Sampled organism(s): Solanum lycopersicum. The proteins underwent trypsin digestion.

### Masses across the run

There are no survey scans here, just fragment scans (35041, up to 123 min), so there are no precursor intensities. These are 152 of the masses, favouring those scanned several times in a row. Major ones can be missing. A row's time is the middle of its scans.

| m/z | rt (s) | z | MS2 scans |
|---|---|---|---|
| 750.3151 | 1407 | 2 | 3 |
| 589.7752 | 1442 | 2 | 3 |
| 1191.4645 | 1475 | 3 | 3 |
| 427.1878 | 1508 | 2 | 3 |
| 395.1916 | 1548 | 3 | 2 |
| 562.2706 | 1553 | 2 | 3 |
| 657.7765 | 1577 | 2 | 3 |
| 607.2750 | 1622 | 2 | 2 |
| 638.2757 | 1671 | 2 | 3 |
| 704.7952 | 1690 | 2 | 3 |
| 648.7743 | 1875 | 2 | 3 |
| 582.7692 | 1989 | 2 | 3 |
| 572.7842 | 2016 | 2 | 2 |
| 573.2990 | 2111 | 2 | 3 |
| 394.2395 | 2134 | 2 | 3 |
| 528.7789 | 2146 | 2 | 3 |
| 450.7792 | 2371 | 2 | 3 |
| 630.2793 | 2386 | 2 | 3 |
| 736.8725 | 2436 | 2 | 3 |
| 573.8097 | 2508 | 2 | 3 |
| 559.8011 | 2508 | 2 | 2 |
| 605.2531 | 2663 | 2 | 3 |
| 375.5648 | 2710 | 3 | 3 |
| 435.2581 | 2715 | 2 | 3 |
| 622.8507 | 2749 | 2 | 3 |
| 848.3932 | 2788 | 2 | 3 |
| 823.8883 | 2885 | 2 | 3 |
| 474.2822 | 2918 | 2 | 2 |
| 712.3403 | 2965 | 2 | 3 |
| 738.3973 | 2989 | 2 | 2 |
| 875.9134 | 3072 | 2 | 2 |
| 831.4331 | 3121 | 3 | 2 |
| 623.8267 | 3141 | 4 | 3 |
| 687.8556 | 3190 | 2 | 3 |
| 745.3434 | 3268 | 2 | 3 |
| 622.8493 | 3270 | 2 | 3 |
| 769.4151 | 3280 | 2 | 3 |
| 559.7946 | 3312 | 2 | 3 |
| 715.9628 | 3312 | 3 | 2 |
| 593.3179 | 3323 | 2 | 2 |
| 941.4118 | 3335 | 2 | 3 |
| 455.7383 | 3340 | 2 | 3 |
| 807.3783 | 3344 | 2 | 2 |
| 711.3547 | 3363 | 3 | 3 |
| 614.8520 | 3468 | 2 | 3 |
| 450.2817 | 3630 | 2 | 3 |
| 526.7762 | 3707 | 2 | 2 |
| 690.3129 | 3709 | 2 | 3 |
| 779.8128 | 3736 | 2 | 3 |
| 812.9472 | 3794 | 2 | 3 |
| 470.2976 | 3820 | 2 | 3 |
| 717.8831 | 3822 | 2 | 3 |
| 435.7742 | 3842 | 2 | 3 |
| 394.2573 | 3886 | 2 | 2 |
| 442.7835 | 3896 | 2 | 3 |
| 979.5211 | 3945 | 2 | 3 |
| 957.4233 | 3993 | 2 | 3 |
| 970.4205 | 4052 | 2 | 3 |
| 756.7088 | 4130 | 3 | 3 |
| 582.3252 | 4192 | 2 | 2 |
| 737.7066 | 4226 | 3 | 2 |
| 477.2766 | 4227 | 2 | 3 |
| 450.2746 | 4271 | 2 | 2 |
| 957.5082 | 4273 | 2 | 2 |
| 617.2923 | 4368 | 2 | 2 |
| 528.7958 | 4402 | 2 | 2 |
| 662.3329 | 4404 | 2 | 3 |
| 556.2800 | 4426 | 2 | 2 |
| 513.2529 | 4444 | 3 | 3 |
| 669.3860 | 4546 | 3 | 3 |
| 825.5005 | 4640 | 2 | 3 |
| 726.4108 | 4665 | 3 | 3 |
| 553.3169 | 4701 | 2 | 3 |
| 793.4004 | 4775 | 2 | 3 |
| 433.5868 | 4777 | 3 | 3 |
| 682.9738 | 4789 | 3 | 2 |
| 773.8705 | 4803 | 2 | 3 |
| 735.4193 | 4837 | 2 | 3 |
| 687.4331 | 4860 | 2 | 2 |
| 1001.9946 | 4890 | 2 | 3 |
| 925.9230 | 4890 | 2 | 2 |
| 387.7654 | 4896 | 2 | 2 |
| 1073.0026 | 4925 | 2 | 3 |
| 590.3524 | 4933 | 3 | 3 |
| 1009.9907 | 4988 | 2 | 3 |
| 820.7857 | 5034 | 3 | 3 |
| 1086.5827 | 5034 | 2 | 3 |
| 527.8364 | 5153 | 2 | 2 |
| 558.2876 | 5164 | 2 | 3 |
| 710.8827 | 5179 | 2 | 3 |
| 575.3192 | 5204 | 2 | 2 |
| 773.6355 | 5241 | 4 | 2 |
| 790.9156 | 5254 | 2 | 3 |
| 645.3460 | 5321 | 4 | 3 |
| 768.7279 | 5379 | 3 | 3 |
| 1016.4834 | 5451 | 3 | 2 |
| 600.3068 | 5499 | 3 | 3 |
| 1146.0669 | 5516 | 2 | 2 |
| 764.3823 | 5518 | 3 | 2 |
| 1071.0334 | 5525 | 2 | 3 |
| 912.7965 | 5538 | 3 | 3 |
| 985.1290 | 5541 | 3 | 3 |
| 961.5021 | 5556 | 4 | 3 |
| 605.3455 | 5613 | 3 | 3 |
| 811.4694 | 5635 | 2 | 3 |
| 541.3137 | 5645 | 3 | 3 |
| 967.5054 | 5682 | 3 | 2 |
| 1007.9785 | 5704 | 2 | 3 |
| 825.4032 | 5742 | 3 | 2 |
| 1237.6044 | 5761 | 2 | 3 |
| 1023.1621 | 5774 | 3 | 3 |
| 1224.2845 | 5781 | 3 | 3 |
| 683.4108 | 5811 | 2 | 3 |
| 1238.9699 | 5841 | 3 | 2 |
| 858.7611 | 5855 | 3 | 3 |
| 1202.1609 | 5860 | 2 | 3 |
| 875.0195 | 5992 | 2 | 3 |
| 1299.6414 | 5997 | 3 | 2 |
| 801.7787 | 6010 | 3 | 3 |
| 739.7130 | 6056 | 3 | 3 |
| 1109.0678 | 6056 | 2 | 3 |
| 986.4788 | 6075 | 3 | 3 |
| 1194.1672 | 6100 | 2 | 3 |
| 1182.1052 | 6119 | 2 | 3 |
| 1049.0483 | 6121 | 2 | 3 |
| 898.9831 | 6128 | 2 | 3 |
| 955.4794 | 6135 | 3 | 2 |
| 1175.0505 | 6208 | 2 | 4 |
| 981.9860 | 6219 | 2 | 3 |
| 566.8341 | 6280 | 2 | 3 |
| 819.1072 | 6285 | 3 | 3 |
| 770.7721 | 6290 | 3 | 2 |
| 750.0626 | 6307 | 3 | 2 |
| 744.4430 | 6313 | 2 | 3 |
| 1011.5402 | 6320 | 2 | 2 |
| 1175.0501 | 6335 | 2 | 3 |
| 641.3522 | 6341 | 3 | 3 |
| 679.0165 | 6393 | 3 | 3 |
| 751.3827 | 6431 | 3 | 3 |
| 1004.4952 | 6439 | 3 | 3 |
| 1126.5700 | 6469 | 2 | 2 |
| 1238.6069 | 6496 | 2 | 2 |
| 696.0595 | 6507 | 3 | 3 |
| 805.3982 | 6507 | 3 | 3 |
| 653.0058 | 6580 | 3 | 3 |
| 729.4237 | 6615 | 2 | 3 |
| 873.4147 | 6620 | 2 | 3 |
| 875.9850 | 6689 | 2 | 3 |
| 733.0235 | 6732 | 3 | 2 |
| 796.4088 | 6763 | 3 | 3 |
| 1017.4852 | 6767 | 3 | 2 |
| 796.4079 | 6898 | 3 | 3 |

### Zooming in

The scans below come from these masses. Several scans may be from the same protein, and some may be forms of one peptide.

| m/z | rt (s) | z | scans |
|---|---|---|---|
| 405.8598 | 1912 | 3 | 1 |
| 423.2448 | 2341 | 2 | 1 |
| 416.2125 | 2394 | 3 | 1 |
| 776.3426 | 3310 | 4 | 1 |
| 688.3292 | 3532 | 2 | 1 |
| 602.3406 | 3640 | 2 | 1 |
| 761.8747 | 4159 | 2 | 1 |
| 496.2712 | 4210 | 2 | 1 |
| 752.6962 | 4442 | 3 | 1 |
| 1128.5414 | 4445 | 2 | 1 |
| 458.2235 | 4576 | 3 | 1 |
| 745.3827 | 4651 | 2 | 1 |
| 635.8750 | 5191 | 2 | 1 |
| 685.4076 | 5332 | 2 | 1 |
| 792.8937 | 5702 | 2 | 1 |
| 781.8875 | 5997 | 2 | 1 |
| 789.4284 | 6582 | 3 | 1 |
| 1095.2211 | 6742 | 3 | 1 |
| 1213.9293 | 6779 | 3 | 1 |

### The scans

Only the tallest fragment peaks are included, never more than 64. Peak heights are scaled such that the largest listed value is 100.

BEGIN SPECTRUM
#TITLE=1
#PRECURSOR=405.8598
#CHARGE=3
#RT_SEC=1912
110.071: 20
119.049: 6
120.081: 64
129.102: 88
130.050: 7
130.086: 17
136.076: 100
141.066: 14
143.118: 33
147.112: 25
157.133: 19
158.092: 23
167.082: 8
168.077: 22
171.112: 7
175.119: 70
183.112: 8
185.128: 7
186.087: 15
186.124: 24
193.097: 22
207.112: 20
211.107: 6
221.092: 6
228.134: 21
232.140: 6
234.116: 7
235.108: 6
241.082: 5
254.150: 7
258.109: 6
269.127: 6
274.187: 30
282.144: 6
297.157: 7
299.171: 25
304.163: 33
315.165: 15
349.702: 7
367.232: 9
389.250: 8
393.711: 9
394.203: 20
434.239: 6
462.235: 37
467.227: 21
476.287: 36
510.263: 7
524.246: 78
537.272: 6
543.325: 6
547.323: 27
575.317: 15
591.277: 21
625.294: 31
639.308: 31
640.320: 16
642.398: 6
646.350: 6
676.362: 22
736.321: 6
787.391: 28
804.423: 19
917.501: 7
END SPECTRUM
Interpretation: no peptide assigned
Several fragments fit a peptide of similar m/z: LNALQEASGGKK, charge 3, m/z 405.89; its peaks: 147.11 -> y1, 228.13 -> b2, 299.17 -> b3, 389.25 -> y4, 547.32 -> y6, 676.36 -> y7, 804.42 -> y8, 917.50 -> y9

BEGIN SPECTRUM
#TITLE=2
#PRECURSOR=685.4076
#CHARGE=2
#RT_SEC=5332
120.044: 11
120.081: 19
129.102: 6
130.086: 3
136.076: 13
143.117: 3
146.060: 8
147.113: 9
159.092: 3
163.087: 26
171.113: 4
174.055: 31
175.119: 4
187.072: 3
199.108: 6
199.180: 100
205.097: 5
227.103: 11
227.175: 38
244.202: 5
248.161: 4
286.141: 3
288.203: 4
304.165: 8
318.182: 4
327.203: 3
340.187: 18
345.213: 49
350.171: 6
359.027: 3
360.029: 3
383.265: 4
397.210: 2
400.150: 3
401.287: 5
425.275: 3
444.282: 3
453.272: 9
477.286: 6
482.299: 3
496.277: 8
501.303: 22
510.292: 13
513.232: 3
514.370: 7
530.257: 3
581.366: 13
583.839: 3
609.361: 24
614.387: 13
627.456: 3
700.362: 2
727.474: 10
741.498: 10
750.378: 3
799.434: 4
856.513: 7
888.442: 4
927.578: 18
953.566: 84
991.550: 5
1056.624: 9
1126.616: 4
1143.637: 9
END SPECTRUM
Interpretation: no peptide assigned

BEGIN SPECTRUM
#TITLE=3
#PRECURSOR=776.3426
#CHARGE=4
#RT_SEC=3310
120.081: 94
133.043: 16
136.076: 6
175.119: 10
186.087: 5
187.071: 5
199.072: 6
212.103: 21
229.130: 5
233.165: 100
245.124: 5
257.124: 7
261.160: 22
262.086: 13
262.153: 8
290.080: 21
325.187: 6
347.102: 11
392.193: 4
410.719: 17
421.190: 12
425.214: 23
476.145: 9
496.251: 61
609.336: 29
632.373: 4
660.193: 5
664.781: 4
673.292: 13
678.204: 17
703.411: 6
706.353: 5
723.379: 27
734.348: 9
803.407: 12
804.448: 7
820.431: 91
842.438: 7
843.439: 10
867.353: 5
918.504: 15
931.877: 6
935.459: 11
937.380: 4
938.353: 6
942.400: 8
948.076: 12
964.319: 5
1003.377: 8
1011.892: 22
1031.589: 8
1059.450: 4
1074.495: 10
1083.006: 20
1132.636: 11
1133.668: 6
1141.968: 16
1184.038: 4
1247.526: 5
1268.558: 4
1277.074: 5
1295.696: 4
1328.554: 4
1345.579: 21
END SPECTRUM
Interpretation: no confident match

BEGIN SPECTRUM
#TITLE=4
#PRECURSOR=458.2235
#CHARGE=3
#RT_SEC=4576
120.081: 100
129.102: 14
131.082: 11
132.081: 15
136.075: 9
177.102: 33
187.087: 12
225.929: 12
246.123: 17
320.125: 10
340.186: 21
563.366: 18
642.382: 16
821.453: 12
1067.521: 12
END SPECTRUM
Interpretation: TGFDMEEIFRK (0.90)
Ion assignments: 120.08 -> imm. F, 129.10 -> y1-H2O, 131.08 -> a2, 320.13 -> internal-GFD, 563.37 -> y4, 821.45 -> y6, 1067.52 -> y8

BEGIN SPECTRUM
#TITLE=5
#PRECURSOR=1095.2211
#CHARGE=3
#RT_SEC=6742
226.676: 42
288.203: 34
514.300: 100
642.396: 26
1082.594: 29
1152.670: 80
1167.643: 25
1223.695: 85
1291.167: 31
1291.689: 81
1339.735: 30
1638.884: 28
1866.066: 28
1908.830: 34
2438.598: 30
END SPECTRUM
Interpretation: N[Deamidated]GVSC[Carbamidomethyl]ALSC[Carbamidomethyl]GLWLNLADLDAPTQALKPELR (0.85) / NGVSC[Carbamidomethyl]ALSC[Carbamidomethyl]GLWLNLADLDAPTQALKPELR isolated at M+1 (0.05)
A deamidated peptide is hard to tell from a heavier isotope of the unmodified one.
Ion assignments (first sequence): 288.20 -> y2, 514.30 -> y4, 642.40 -> y5, 1082.59 -> y19^2, 1152.67 -> y10, 1167.64 -> y21^2, 1223.70 -> y11, 1291.17 -> y23^2

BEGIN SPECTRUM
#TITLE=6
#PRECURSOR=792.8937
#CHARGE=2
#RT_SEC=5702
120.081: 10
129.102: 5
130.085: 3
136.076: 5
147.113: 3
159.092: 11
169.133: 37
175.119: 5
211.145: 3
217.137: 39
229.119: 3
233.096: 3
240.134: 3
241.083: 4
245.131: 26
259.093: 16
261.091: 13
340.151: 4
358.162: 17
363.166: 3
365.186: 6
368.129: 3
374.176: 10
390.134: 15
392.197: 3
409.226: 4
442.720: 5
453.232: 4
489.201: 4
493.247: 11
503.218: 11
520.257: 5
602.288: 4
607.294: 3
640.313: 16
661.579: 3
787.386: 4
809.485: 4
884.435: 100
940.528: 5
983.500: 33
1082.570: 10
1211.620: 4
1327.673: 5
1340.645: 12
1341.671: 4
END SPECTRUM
Interpretation: LMEEVVPFFQSMK (0.99)
Ion assignments: 120.08 -> imm. F, 129.10 -> y1-H2O, 130.09 -> y1-NH3, 147.11 -> y1, 217.14 -> a2, 229.12 -> internal-EV, 233.10 -> internal-ME-CO, 241.08 -> internal-EE-H2O, 245.13 -> b2, 259.09 -> internal-EE, 261.09 -> internal-ME, 340.15 -> internal-EEV-H2O, 358.16 -> internal-EEV, 363.17 -> internal-FQS, 365.19 -> y3, 374.18 -> b3, 390.13 -> internal-MEE, 392.20 -> internal-PFF, 442.72 -> y7^2, 489.20 -> internal-MEEV, 493.25 -> y4, 503.22 -> b4, 520.26 -> internal-PFFQ, 602.29 -> b5, 640.31 -> y5, 787.39 -> y6, 884.44 -> y7, 983.50 -> y8, 1082.57 -> y9, 1211.62 -> y10, 1340.65 -> y11

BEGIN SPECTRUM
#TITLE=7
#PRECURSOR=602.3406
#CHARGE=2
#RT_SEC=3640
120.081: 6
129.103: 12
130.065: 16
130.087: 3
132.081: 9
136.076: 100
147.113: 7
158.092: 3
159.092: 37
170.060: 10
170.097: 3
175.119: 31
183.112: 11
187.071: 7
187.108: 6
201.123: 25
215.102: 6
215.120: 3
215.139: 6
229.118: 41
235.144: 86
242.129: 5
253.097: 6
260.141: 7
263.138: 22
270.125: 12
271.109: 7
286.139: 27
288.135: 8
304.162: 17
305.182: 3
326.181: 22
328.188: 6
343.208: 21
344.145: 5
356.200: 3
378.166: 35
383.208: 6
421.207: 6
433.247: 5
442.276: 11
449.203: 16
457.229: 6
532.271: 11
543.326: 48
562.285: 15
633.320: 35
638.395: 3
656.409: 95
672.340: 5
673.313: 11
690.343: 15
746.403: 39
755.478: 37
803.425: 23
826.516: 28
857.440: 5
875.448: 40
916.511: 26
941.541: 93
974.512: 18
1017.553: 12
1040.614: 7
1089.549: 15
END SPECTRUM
Interpretation: YVDAVLTVPAR (0.99)
Ion assignments: 136.08 -> imm. Y, 158.09 -> y1-NH3, 175.12 -> y1, 183.11 -> internal-TV-H2O, 187.07 -> internal-DA, 187.11 -> internal-VD-CO, 201.12 -> internal-TV, 215.10 -> internal-VD, 215.14 -> internal-LT, 235.14 -> a2, 263.14 -> b2, 286.14 -> internal-VDA, 326.18 -> y3-NH3, 343.21 -> y3, 378.17 -> b3, 421.21 -> a4, 442.28 -> y4, 449.20 -> b4, 543.33 -> y5, 638.40 -> y6-H2O, 656.41 -> y6, 755.48 -> y7, 826.52 -> y8, 941.54 -> y9, 1040.61 -> y10

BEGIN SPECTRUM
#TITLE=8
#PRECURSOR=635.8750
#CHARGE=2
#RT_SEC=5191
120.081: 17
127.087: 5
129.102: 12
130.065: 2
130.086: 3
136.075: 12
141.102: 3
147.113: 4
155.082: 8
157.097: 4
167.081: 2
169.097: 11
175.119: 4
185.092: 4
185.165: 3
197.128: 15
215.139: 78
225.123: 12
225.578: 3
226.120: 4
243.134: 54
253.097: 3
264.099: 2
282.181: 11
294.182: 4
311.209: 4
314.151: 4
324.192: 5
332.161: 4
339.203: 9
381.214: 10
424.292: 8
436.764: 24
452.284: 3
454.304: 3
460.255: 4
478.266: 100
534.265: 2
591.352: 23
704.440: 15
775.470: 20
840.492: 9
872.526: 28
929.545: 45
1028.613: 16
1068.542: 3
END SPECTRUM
Interpretation: ELVGPALLPSFK (0.99)
Ion assignments: 120.08 -> imm. F, 127.09 -> internal-GP-CO, 129.10 -> y1-H2O, 130.09 -> y1-NH3, 141.10 -> internal-PA-CO, 147.11 -> y1, 155.08 -> internal-GP, 157.10 -> internal-VG, 167.08 -> internal-PS-H2O, 169.10 -> internal-PA, 185.09 -> internal-PS, 215.14 -> a2, 225.12 -> b2-H2O, 226.12 -> internal-GPA, 243.13 -> b2, 282.18 -> internal-PAL, 294.18 -> y2, 314.15 -> internal-PSF-H2O, 324.19 -> b3-H2O, 332.16 -> internal-PSF, 339.20 -> internal-GPAL, 381.21 -> y3, 436.76 -> y8^2, 460.26 -> y4-H2O, 478.27 -> y4, 591.35 -> y5, 704.44 -> y6, 775.47 -> y7, 872.53 -> y8, 929.55 -> y9, 1028.61 -> y10

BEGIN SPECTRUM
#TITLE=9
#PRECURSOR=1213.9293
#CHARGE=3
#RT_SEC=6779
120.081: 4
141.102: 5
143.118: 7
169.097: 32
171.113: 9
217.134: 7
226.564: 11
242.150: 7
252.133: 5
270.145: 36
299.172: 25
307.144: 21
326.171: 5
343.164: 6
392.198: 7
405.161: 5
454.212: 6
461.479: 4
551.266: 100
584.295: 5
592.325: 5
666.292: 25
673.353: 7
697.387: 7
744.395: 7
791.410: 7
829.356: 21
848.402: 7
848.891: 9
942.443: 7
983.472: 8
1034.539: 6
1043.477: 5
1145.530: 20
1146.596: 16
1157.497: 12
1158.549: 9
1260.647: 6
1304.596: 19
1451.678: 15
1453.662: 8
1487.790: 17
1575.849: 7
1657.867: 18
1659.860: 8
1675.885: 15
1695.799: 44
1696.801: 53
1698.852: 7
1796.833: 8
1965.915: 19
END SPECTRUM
Interpretation: GIQVDAIAQHINNLSTPATPFFFNTLYDPFC[Carbamidomethyl]K (0.90)
Ion assignments: 120.08 -> imm. F, 141.10 -> internal-PA-CO, 143.12 -> a2, 169.10 -> internal-PA, 171.11 -> b2, 242.15 -> internal-IQ, 252.13 -> internal-TPA-H2O, 270.15 -> internal-TPA, 299.17 -> b3, 307.14 -> y2, 343.16 -> internal-QVD, 392.20 -> internal-PFF, 405.16 -> internal-PFC[Carbamidomethyl], 454.21 -> y3, 551.27 -> y4, 584.30 -> b6, 666.29 -> y5, 697.39 -> b7, 744.40 -> b14^2, 829.36 -> y6, 848.40 -> y13^2, 942.44 -> y7, 1043.48 -> y8, 1260.65 -> b12, 1304.60 -> y10, 1451.68 -> y11, 1487.79 -> b14, 1657.87 -> b16-H2O, 1675.89 -> b16, 1695.80 -> y13, 1696.80 -> y13 iso1, 1796.83 -> y14

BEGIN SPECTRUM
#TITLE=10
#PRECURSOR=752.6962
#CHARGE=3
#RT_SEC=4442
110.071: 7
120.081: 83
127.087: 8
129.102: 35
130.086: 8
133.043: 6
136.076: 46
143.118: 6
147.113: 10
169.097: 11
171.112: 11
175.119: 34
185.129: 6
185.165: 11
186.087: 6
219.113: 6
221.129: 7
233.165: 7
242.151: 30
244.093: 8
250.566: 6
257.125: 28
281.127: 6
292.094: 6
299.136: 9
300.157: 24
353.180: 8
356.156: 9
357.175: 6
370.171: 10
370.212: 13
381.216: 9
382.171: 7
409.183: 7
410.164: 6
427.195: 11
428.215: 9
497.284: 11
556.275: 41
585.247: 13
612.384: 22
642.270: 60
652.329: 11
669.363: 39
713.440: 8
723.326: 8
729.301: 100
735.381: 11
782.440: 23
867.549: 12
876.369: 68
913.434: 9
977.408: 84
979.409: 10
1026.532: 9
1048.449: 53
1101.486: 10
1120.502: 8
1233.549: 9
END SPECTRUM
Interpretation: ADIQQIIGPSNAATFSGYSC[Carbamidomethyl]R (0.99)
Ion assignments: 120.08 -> imm. F, 133.04 -> imm. C(cam), 136.08 -> imm. Y, 143.12 -> internal-IG-CO, 171.11 -> internal-IG, 175.12 -> y1, 186.09 -> internal-NA, 242.15 -> internal-IQ, 257.13 -> internal-QQ, 281.13 -> internal-PSN-H2O, 299.14 -> internal-PSN, 300.16 -> b3, 356.16 -> internal-GPSN, 357.18 -> internal-DIQ, 370.17 -> internal-PSNA, 370.21 -> internal-IQQ, 428.22 -> b4, 556.28 -> b5, 585.25 -> y4, 642.27 -> y5, 652.33 -> b6-NH3, 669.36 -> b6, 729.30 -> y6, 782.44 -> b7, 876.37 -> y7, 977.41 -> y8, 1048.45 -> y9, 1101.49 -> y10-H2O, 1233.55 -> y11

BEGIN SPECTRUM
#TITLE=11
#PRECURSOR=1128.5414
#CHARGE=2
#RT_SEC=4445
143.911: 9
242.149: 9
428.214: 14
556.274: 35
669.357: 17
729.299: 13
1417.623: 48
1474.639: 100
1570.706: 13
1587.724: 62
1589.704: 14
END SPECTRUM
The same neutral mass as scan 10, in a different charge state and at about the same time. Recurring here: that scan's b4, b5, b6 and y6.
Interpretation: ADIQQIIGPSNAATFSGYSC[Carbamidomethyl]R (0.90)
Ion assignments: 242.15 -> internal-IQ, 428.21 -> b4, 556.27 -> b5, 669.36 -> b6, 729.30 -> y6, 1417.62 -> y13, 1474.64 -> y14, 1570.71 -> y15-NH3, 1587.72 -> y15

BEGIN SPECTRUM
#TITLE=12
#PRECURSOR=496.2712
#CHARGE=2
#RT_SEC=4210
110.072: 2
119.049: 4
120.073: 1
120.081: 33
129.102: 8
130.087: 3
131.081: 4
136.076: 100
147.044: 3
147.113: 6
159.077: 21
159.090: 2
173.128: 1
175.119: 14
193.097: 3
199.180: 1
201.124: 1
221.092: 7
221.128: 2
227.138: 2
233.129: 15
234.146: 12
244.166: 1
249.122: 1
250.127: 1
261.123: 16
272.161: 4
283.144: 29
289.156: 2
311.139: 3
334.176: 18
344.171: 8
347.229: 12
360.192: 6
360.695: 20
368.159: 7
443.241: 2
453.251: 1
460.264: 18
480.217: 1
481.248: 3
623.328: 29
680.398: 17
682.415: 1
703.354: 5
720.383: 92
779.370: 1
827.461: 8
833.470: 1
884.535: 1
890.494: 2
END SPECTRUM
Interpretation: TGLPYVWR (0.99)
Ion assignments: 131.08 -> a2, 136.08 -> imm. Y, 159.08 -> b2, 159.09 -> imm. W, 175.12 -> y1, 233.13 -> internal-PY-CO, 244.17 -> a3, 261.12 -> internal-PY, 272.16 -> b3, 344.17 -> y2-NH3, 360.19 -> internal-PYV, 360.70 -> y5^2, 443.24 -> y3-NH3, 460.26 -> y3, 623.33 -> y4, 703.35 -> y5-NH3, 720.38 -> y5, 833.47 -> y6, 890.49 -> y7

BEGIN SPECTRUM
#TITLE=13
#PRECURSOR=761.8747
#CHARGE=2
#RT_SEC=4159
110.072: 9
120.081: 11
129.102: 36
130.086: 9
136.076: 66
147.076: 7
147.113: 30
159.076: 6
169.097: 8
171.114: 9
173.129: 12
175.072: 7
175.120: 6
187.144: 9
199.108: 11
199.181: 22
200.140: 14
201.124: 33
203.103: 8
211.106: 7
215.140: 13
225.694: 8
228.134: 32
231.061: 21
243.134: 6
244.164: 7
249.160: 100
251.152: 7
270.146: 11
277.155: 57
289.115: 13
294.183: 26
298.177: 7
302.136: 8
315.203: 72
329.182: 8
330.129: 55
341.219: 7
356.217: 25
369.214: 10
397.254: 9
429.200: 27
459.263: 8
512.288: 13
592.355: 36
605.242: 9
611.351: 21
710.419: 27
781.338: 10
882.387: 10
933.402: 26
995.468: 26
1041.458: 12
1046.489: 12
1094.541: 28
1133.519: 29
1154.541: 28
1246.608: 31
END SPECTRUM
Interpretation: YIISIDDDC[Carbamidomethyl]IPAK (0.98)
Ion assignments: 129.10 -> y1-H2O, 130.09 -> y1-NH3, 136.08 -> imm. Y, 147.11 -> y1, 169.10 -> internal-PA, 200.14 -> y2-H2O, 201.12 -> y2-NH3, 231.06 -> internal-DD, 249.16 -> a2, 277.16 -> b2, 298.18 -> y3-NH3, 315.20 -> y3, 459.26 -> b4-H2O, 933.40 -> y8, 1046.49 -> y9, 1133.52 -> y10, 1246.61 -> y11

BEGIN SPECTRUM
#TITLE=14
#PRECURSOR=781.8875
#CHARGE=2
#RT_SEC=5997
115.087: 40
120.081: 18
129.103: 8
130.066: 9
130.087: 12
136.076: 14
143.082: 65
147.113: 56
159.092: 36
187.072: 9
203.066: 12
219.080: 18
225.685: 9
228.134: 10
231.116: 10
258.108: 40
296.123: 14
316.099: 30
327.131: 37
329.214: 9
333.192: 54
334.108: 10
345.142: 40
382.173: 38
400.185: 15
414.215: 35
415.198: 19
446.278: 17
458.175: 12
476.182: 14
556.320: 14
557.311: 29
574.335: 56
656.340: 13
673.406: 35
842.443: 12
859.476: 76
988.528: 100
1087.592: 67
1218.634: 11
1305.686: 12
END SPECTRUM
Interpretation: AADSMVEWVQLWK (0.99)
Ion assignments: 115.09 -> a2, 129.10 -> y1-H2O, 130.09 -> y1-NH3, 143.08 -> b2, 147.11 -> y1, 159.09 -> imm. W, 187.07 -> internal-AD, 203.07 -> internal-DS, 219.08 -> internal-SM, 228.13 -> internal-VQ, 231.12 -> internal-MV, 258.11 -> b3, 316.10 -> internal-DSM-H2O, 327.13 -> b4-H2O, 333.19 -> y2, 334.11 -> internal-DSM, 345.14 -> b4, 414.22 -> internal-WVQ, 415.20 -> internal-VEW, 446.28 -> y3, 458.18 -> b5-H2O, 476.18 -> b5, 557.31 -> y4-NH3, 574.34 -> y4, 673.41 -> y5, 859.48 -> y6, 988.53 -> y7, 1087.59 -> y8, 1218.63 -> y9

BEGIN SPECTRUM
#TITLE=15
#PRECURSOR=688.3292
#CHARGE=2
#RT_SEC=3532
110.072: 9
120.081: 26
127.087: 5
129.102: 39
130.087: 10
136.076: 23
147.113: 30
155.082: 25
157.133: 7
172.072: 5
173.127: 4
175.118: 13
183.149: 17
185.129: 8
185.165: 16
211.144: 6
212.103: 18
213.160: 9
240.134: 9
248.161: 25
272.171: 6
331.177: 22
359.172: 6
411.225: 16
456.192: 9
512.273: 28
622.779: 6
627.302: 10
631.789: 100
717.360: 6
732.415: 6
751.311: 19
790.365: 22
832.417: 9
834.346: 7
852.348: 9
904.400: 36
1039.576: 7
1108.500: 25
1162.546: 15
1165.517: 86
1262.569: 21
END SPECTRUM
Interpretation: IPGGFNYDTYTK (0.99)
Ion assignments: 120.08 -> imm. F, 127.09 -> internal-PG-CO, 129.10 -> y1-H2O, 130.09 -> y1-NH3, 136.08 -> imm. Y, 147.11 -> y1, 155.08 -> internal-PG, 183.15 -> a2, 211.14 -> b2, 212.10 -> internal-PGG, 248.16 -> y2, 359.17 -> internal-PGGF, 411.23 -> y3, 512.27 -> y4, 622.78 -> y11-H2O^2, 627.30 -> y5, 631.79 -> y11^2, 790.37 -> y6, 904.40 -> y7, 1108.50 -> y9, 1165.52 -> y10, 1262.57 -> y11

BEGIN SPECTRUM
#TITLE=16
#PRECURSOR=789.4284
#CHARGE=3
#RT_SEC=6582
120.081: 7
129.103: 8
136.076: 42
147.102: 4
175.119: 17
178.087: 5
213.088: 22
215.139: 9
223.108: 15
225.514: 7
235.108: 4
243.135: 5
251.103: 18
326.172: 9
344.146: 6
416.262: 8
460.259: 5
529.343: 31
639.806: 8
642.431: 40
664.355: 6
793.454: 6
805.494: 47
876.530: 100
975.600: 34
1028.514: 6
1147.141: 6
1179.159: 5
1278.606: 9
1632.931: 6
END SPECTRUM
Interpretation: YSLNEKPFSPDLVAYLIQLR (0.90)
Ion assignments: 120.08 -> imm. F, 136.08 -> imm. Y, 175.12 -> y1, 213.09 -> internal-PD, 223.11 -> a2, 235.11 -> internal-FS, 251.10 -> b2, 326.17 -> internal-PDL, 416.26 -> y3, 460.26 -> internal-KPFS, 529.34 -> y4, 639.81 -> b11^2, 642.43 -> y5, 805.49 -> y6, 876.53 -> y7, 975.60 -> y8, 1278.61 -> b11

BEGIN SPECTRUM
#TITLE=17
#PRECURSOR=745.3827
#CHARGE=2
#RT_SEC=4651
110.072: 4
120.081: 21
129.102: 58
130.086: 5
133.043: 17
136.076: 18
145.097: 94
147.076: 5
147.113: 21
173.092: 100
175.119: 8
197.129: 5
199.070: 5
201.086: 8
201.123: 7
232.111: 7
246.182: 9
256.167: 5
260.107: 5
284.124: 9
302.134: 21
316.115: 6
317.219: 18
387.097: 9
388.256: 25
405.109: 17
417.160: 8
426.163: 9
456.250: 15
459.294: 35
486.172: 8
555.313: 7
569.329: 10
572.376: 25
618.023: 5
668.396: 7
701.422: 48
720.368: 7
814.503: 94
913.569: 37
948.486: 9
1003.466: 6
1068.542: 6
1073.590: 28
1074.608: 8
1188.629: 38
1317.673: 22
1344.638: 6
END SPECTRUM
Interpretation: TAEDC[Carbamidomethyl]VIEIAAAVK (0.99)
Ion assignments: 129.10 -> y1-H2O, 130.09 -> y1-NH3, 133.04 -> imm. C(cam), 145.10 -> a2, 147.11 -> y1, 173.09 -> b2, 201.09 -> internal-AE, 232.11 -> internal-C[Carbamidomethyl]V-CO, 246.18 -> y2, 256.17 -> internal-IAA, 260.11 -> internal-C[Carbamidomethyl]V, 284.12 -> b3-H2O, 302.13 -> b3, 316.12 -> internal-AED, 317.22 -> y3, 387.10 -> internal-EDC[Carbamidomethyl]-H2O, 388.26 -> y4, 405.11 -> internal-EDC[Carbamidomethyl], 417.16 -> b4, 459.29 -> y5, 572.38 -> y6, 701.42 -> y7, 814.50 -> y8, 913.57 -> y9, 1073.59 -> y10, 1188.63 -> y11, 1317.67 -> y12

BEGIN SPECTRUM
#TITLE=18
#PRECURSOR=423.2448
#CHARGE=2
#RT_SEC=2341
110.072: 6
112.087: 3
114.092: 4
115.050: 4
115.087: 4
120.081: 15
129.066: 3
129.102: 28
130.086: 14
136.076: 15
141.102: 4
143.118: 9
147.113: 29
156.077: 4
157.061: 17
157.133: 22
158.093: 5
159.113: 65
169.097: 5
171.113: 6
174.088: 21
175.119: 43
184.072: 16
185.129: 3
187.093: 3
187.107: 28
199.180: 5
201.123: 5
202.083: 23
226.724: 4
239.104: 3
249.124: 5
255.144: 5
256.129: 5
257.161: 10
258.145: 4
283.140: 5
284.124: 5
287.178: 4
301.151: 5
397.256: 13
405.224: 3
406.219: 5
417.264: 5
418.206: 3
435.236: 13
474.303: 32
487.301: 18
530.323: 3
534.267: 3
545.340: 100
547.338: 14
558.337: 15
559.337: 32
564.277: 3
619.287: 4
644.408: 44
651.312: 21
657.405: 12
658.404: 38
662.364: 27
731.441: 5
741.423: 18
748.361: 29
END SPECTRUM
Interpretation: NSVASIVR (0.99)
Ion assignments: 112.09 -> imm. R-NH3, 158.09 -> y1-NH3, 174.09 -> a2, 175.12 -> y1, 184.07 -> b2-H2O, 202.08 -> b2, 257.16 -> y2-NH3, 258.15 -> internal-SVA, 283.14 -> b3-H2O, 284.12 -> b3-NH3, 301.15 -> b3, 474.30 -> y4, 545.34 -> y5, 644.41 -> y6, 731.44 -> y7

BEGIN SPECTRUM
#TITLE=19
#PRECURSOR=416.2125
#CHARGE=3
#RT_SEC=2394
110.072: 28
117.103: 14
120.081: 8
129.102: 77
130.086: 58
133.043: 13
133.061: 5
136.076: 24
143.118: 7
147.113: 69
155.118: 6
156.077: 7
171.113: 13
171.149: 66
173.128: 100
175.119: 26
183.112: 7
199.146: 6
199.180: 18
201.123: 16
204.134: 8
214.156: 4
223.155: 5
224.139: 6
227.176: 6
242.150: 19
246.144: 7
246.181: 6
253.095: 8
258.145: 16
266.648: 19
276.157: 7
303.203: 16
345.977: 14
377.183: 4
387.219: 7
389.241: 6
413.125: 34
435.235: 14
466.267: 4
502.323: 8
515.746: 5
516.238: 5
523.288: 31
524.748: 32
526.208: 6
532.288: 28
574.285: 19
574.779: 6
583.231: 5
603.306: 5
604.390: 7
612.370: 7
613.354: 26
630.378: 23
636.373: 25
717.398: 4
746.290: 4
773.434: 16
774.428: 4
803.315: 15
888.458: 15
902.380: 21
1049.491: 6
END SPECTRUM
Interpretation: VVC[Carbamidomethyl]DHLGYGVK (0.99)
Ion assignments: 110.07 -> imm. H, 129.10 -> y1-H2O, 130.09 -> y1-NH3, 133.04 -> imm. C(cam), 136.08 -> imm. Y, 147.11 -> y1, 171.15 -> a2, 199.15 -> b2, 246.18 -> y2, 303.20 -> y3, 377.18 -> internal-GYGV, 387.22 -> y7^2, 413.13 -> internal-C[Carbamidomethyl]DH, 466.27 -> y4, 515.75 -> y9-H2O^2, 516.24 -> y9-NH3^2, 523.29 -> y5, 524.75 -> y9^2, 526.21 -> internal-C[Carbamidomethyl]DHL, 574.29 -> y10^2, 636.37 -> y6, 773.43 -> y7, 888.46 -> y8

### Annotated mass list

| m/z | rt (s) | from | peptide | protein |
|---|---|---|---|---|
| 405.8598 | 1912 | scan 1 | not assigned | - |
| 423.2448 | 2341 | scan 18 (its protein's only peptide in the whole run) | NSVASIVR | Dirigent protein (A0A3Q7H8Q1) (rests on one peptide) |
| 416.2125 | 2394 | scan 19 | VVC[Carbamidomethyl]DHLGYGVK | UDP-arabinopyranose mutase (A0A3Q7G570) |
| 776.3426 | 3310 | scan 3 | not assigned | - |
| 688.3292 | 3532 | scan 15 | IPGGFNYDTYTK | UDP-arabinopyranose mutase (A0A3Q7G570) |
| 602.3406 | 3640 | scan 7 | YVDAVLTVPAR | UDP-arabinopyranose mutase (A0A3Q7G570) |
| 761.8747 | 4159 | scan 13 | YIISIDDDC[Carbamidomethyl]IPAK | UDP-arabinopyranose mutase (A0A3Q7G570) |
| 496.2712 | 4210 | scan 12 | TGLPYVWR | UDP-arabinopyranose mutase (A0A3Q7G570) |
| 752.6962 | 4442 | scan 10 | ADIQQIIGPSNAATFSGYSC[Carbamidomethyl]R | UDP-arabinopyranose mutase (A0A3Q7G570) |
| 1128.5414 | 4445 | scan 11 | ADIQQIIGPSNAATFSGYSC[Carbamidomethyl]R | UDP-arabinopyranose mutase (A0A3Q7G570) |
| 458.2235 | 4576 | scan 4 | TGFDMEEIFRK | Armadillo-like repeats domain-containing protein (A0A3Q7EXZ0) |
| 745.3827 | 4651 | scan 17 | TAEDC[Carbamidomethyl]VIEIAAAVK | UDP-arabinopyranose mutase (A0A3Q7G570) |
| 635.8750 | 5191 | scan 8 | ELVGPALLPSFK | UDP-arabinopyranose mutase (A0A3Q7G570) |
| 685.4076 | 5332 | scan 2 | not assigned | - |
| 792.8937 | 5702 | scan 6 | LMEEVVPFFQSMK | UDP-arabinopyranose mutase (A0A3Q7G570) |
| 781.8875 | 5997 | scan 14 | AADSMVEWVQLWK | UDP-arabinopyranose mutase (A0A3Q7G570) |
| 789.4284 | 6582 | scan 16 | YSLNEKPFSPDLVAYLIQLR | Armadillo-like repeats domain-containing protein (A0A3Q7EXZ0) |
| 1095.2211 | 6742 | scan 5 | N[Deamidated]GVSC[Carbamidomethyl]ALSC[Carbamidomethyl]GLWLNLADLDAPTQALKPELR | UDP-arabinopyranose mutase (A0A3Q7G570) |
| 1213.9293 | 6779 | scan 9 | GIQVDAIAQHINNLSTPATPFFFNTLYDPFC[Carbamidomethyl]K | UDP-arabinopyranose mutase (A0A3Q7G570) |

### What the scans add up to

- Scans 4 and 16: 2 peptides of Armadillo-like repeats domain-containing protein (LOC101268332, A0A3Q7EXZ0). These scans cover residues 181-191 and 195-214 of its 323 residues.
- Scans 5, 6, 7, 8, 9, 10, 11, 12, 13, 14, 15, 17 and 19: 12 peptides of UDP-arabinopyranose mutase (A0A3Q7G570). These scans cover residues 52-84, 95-107, 111-142, 156-185, 189-199, 214-225, 248-266, 285-297, 304-317 and 330-342 of its 348 residues.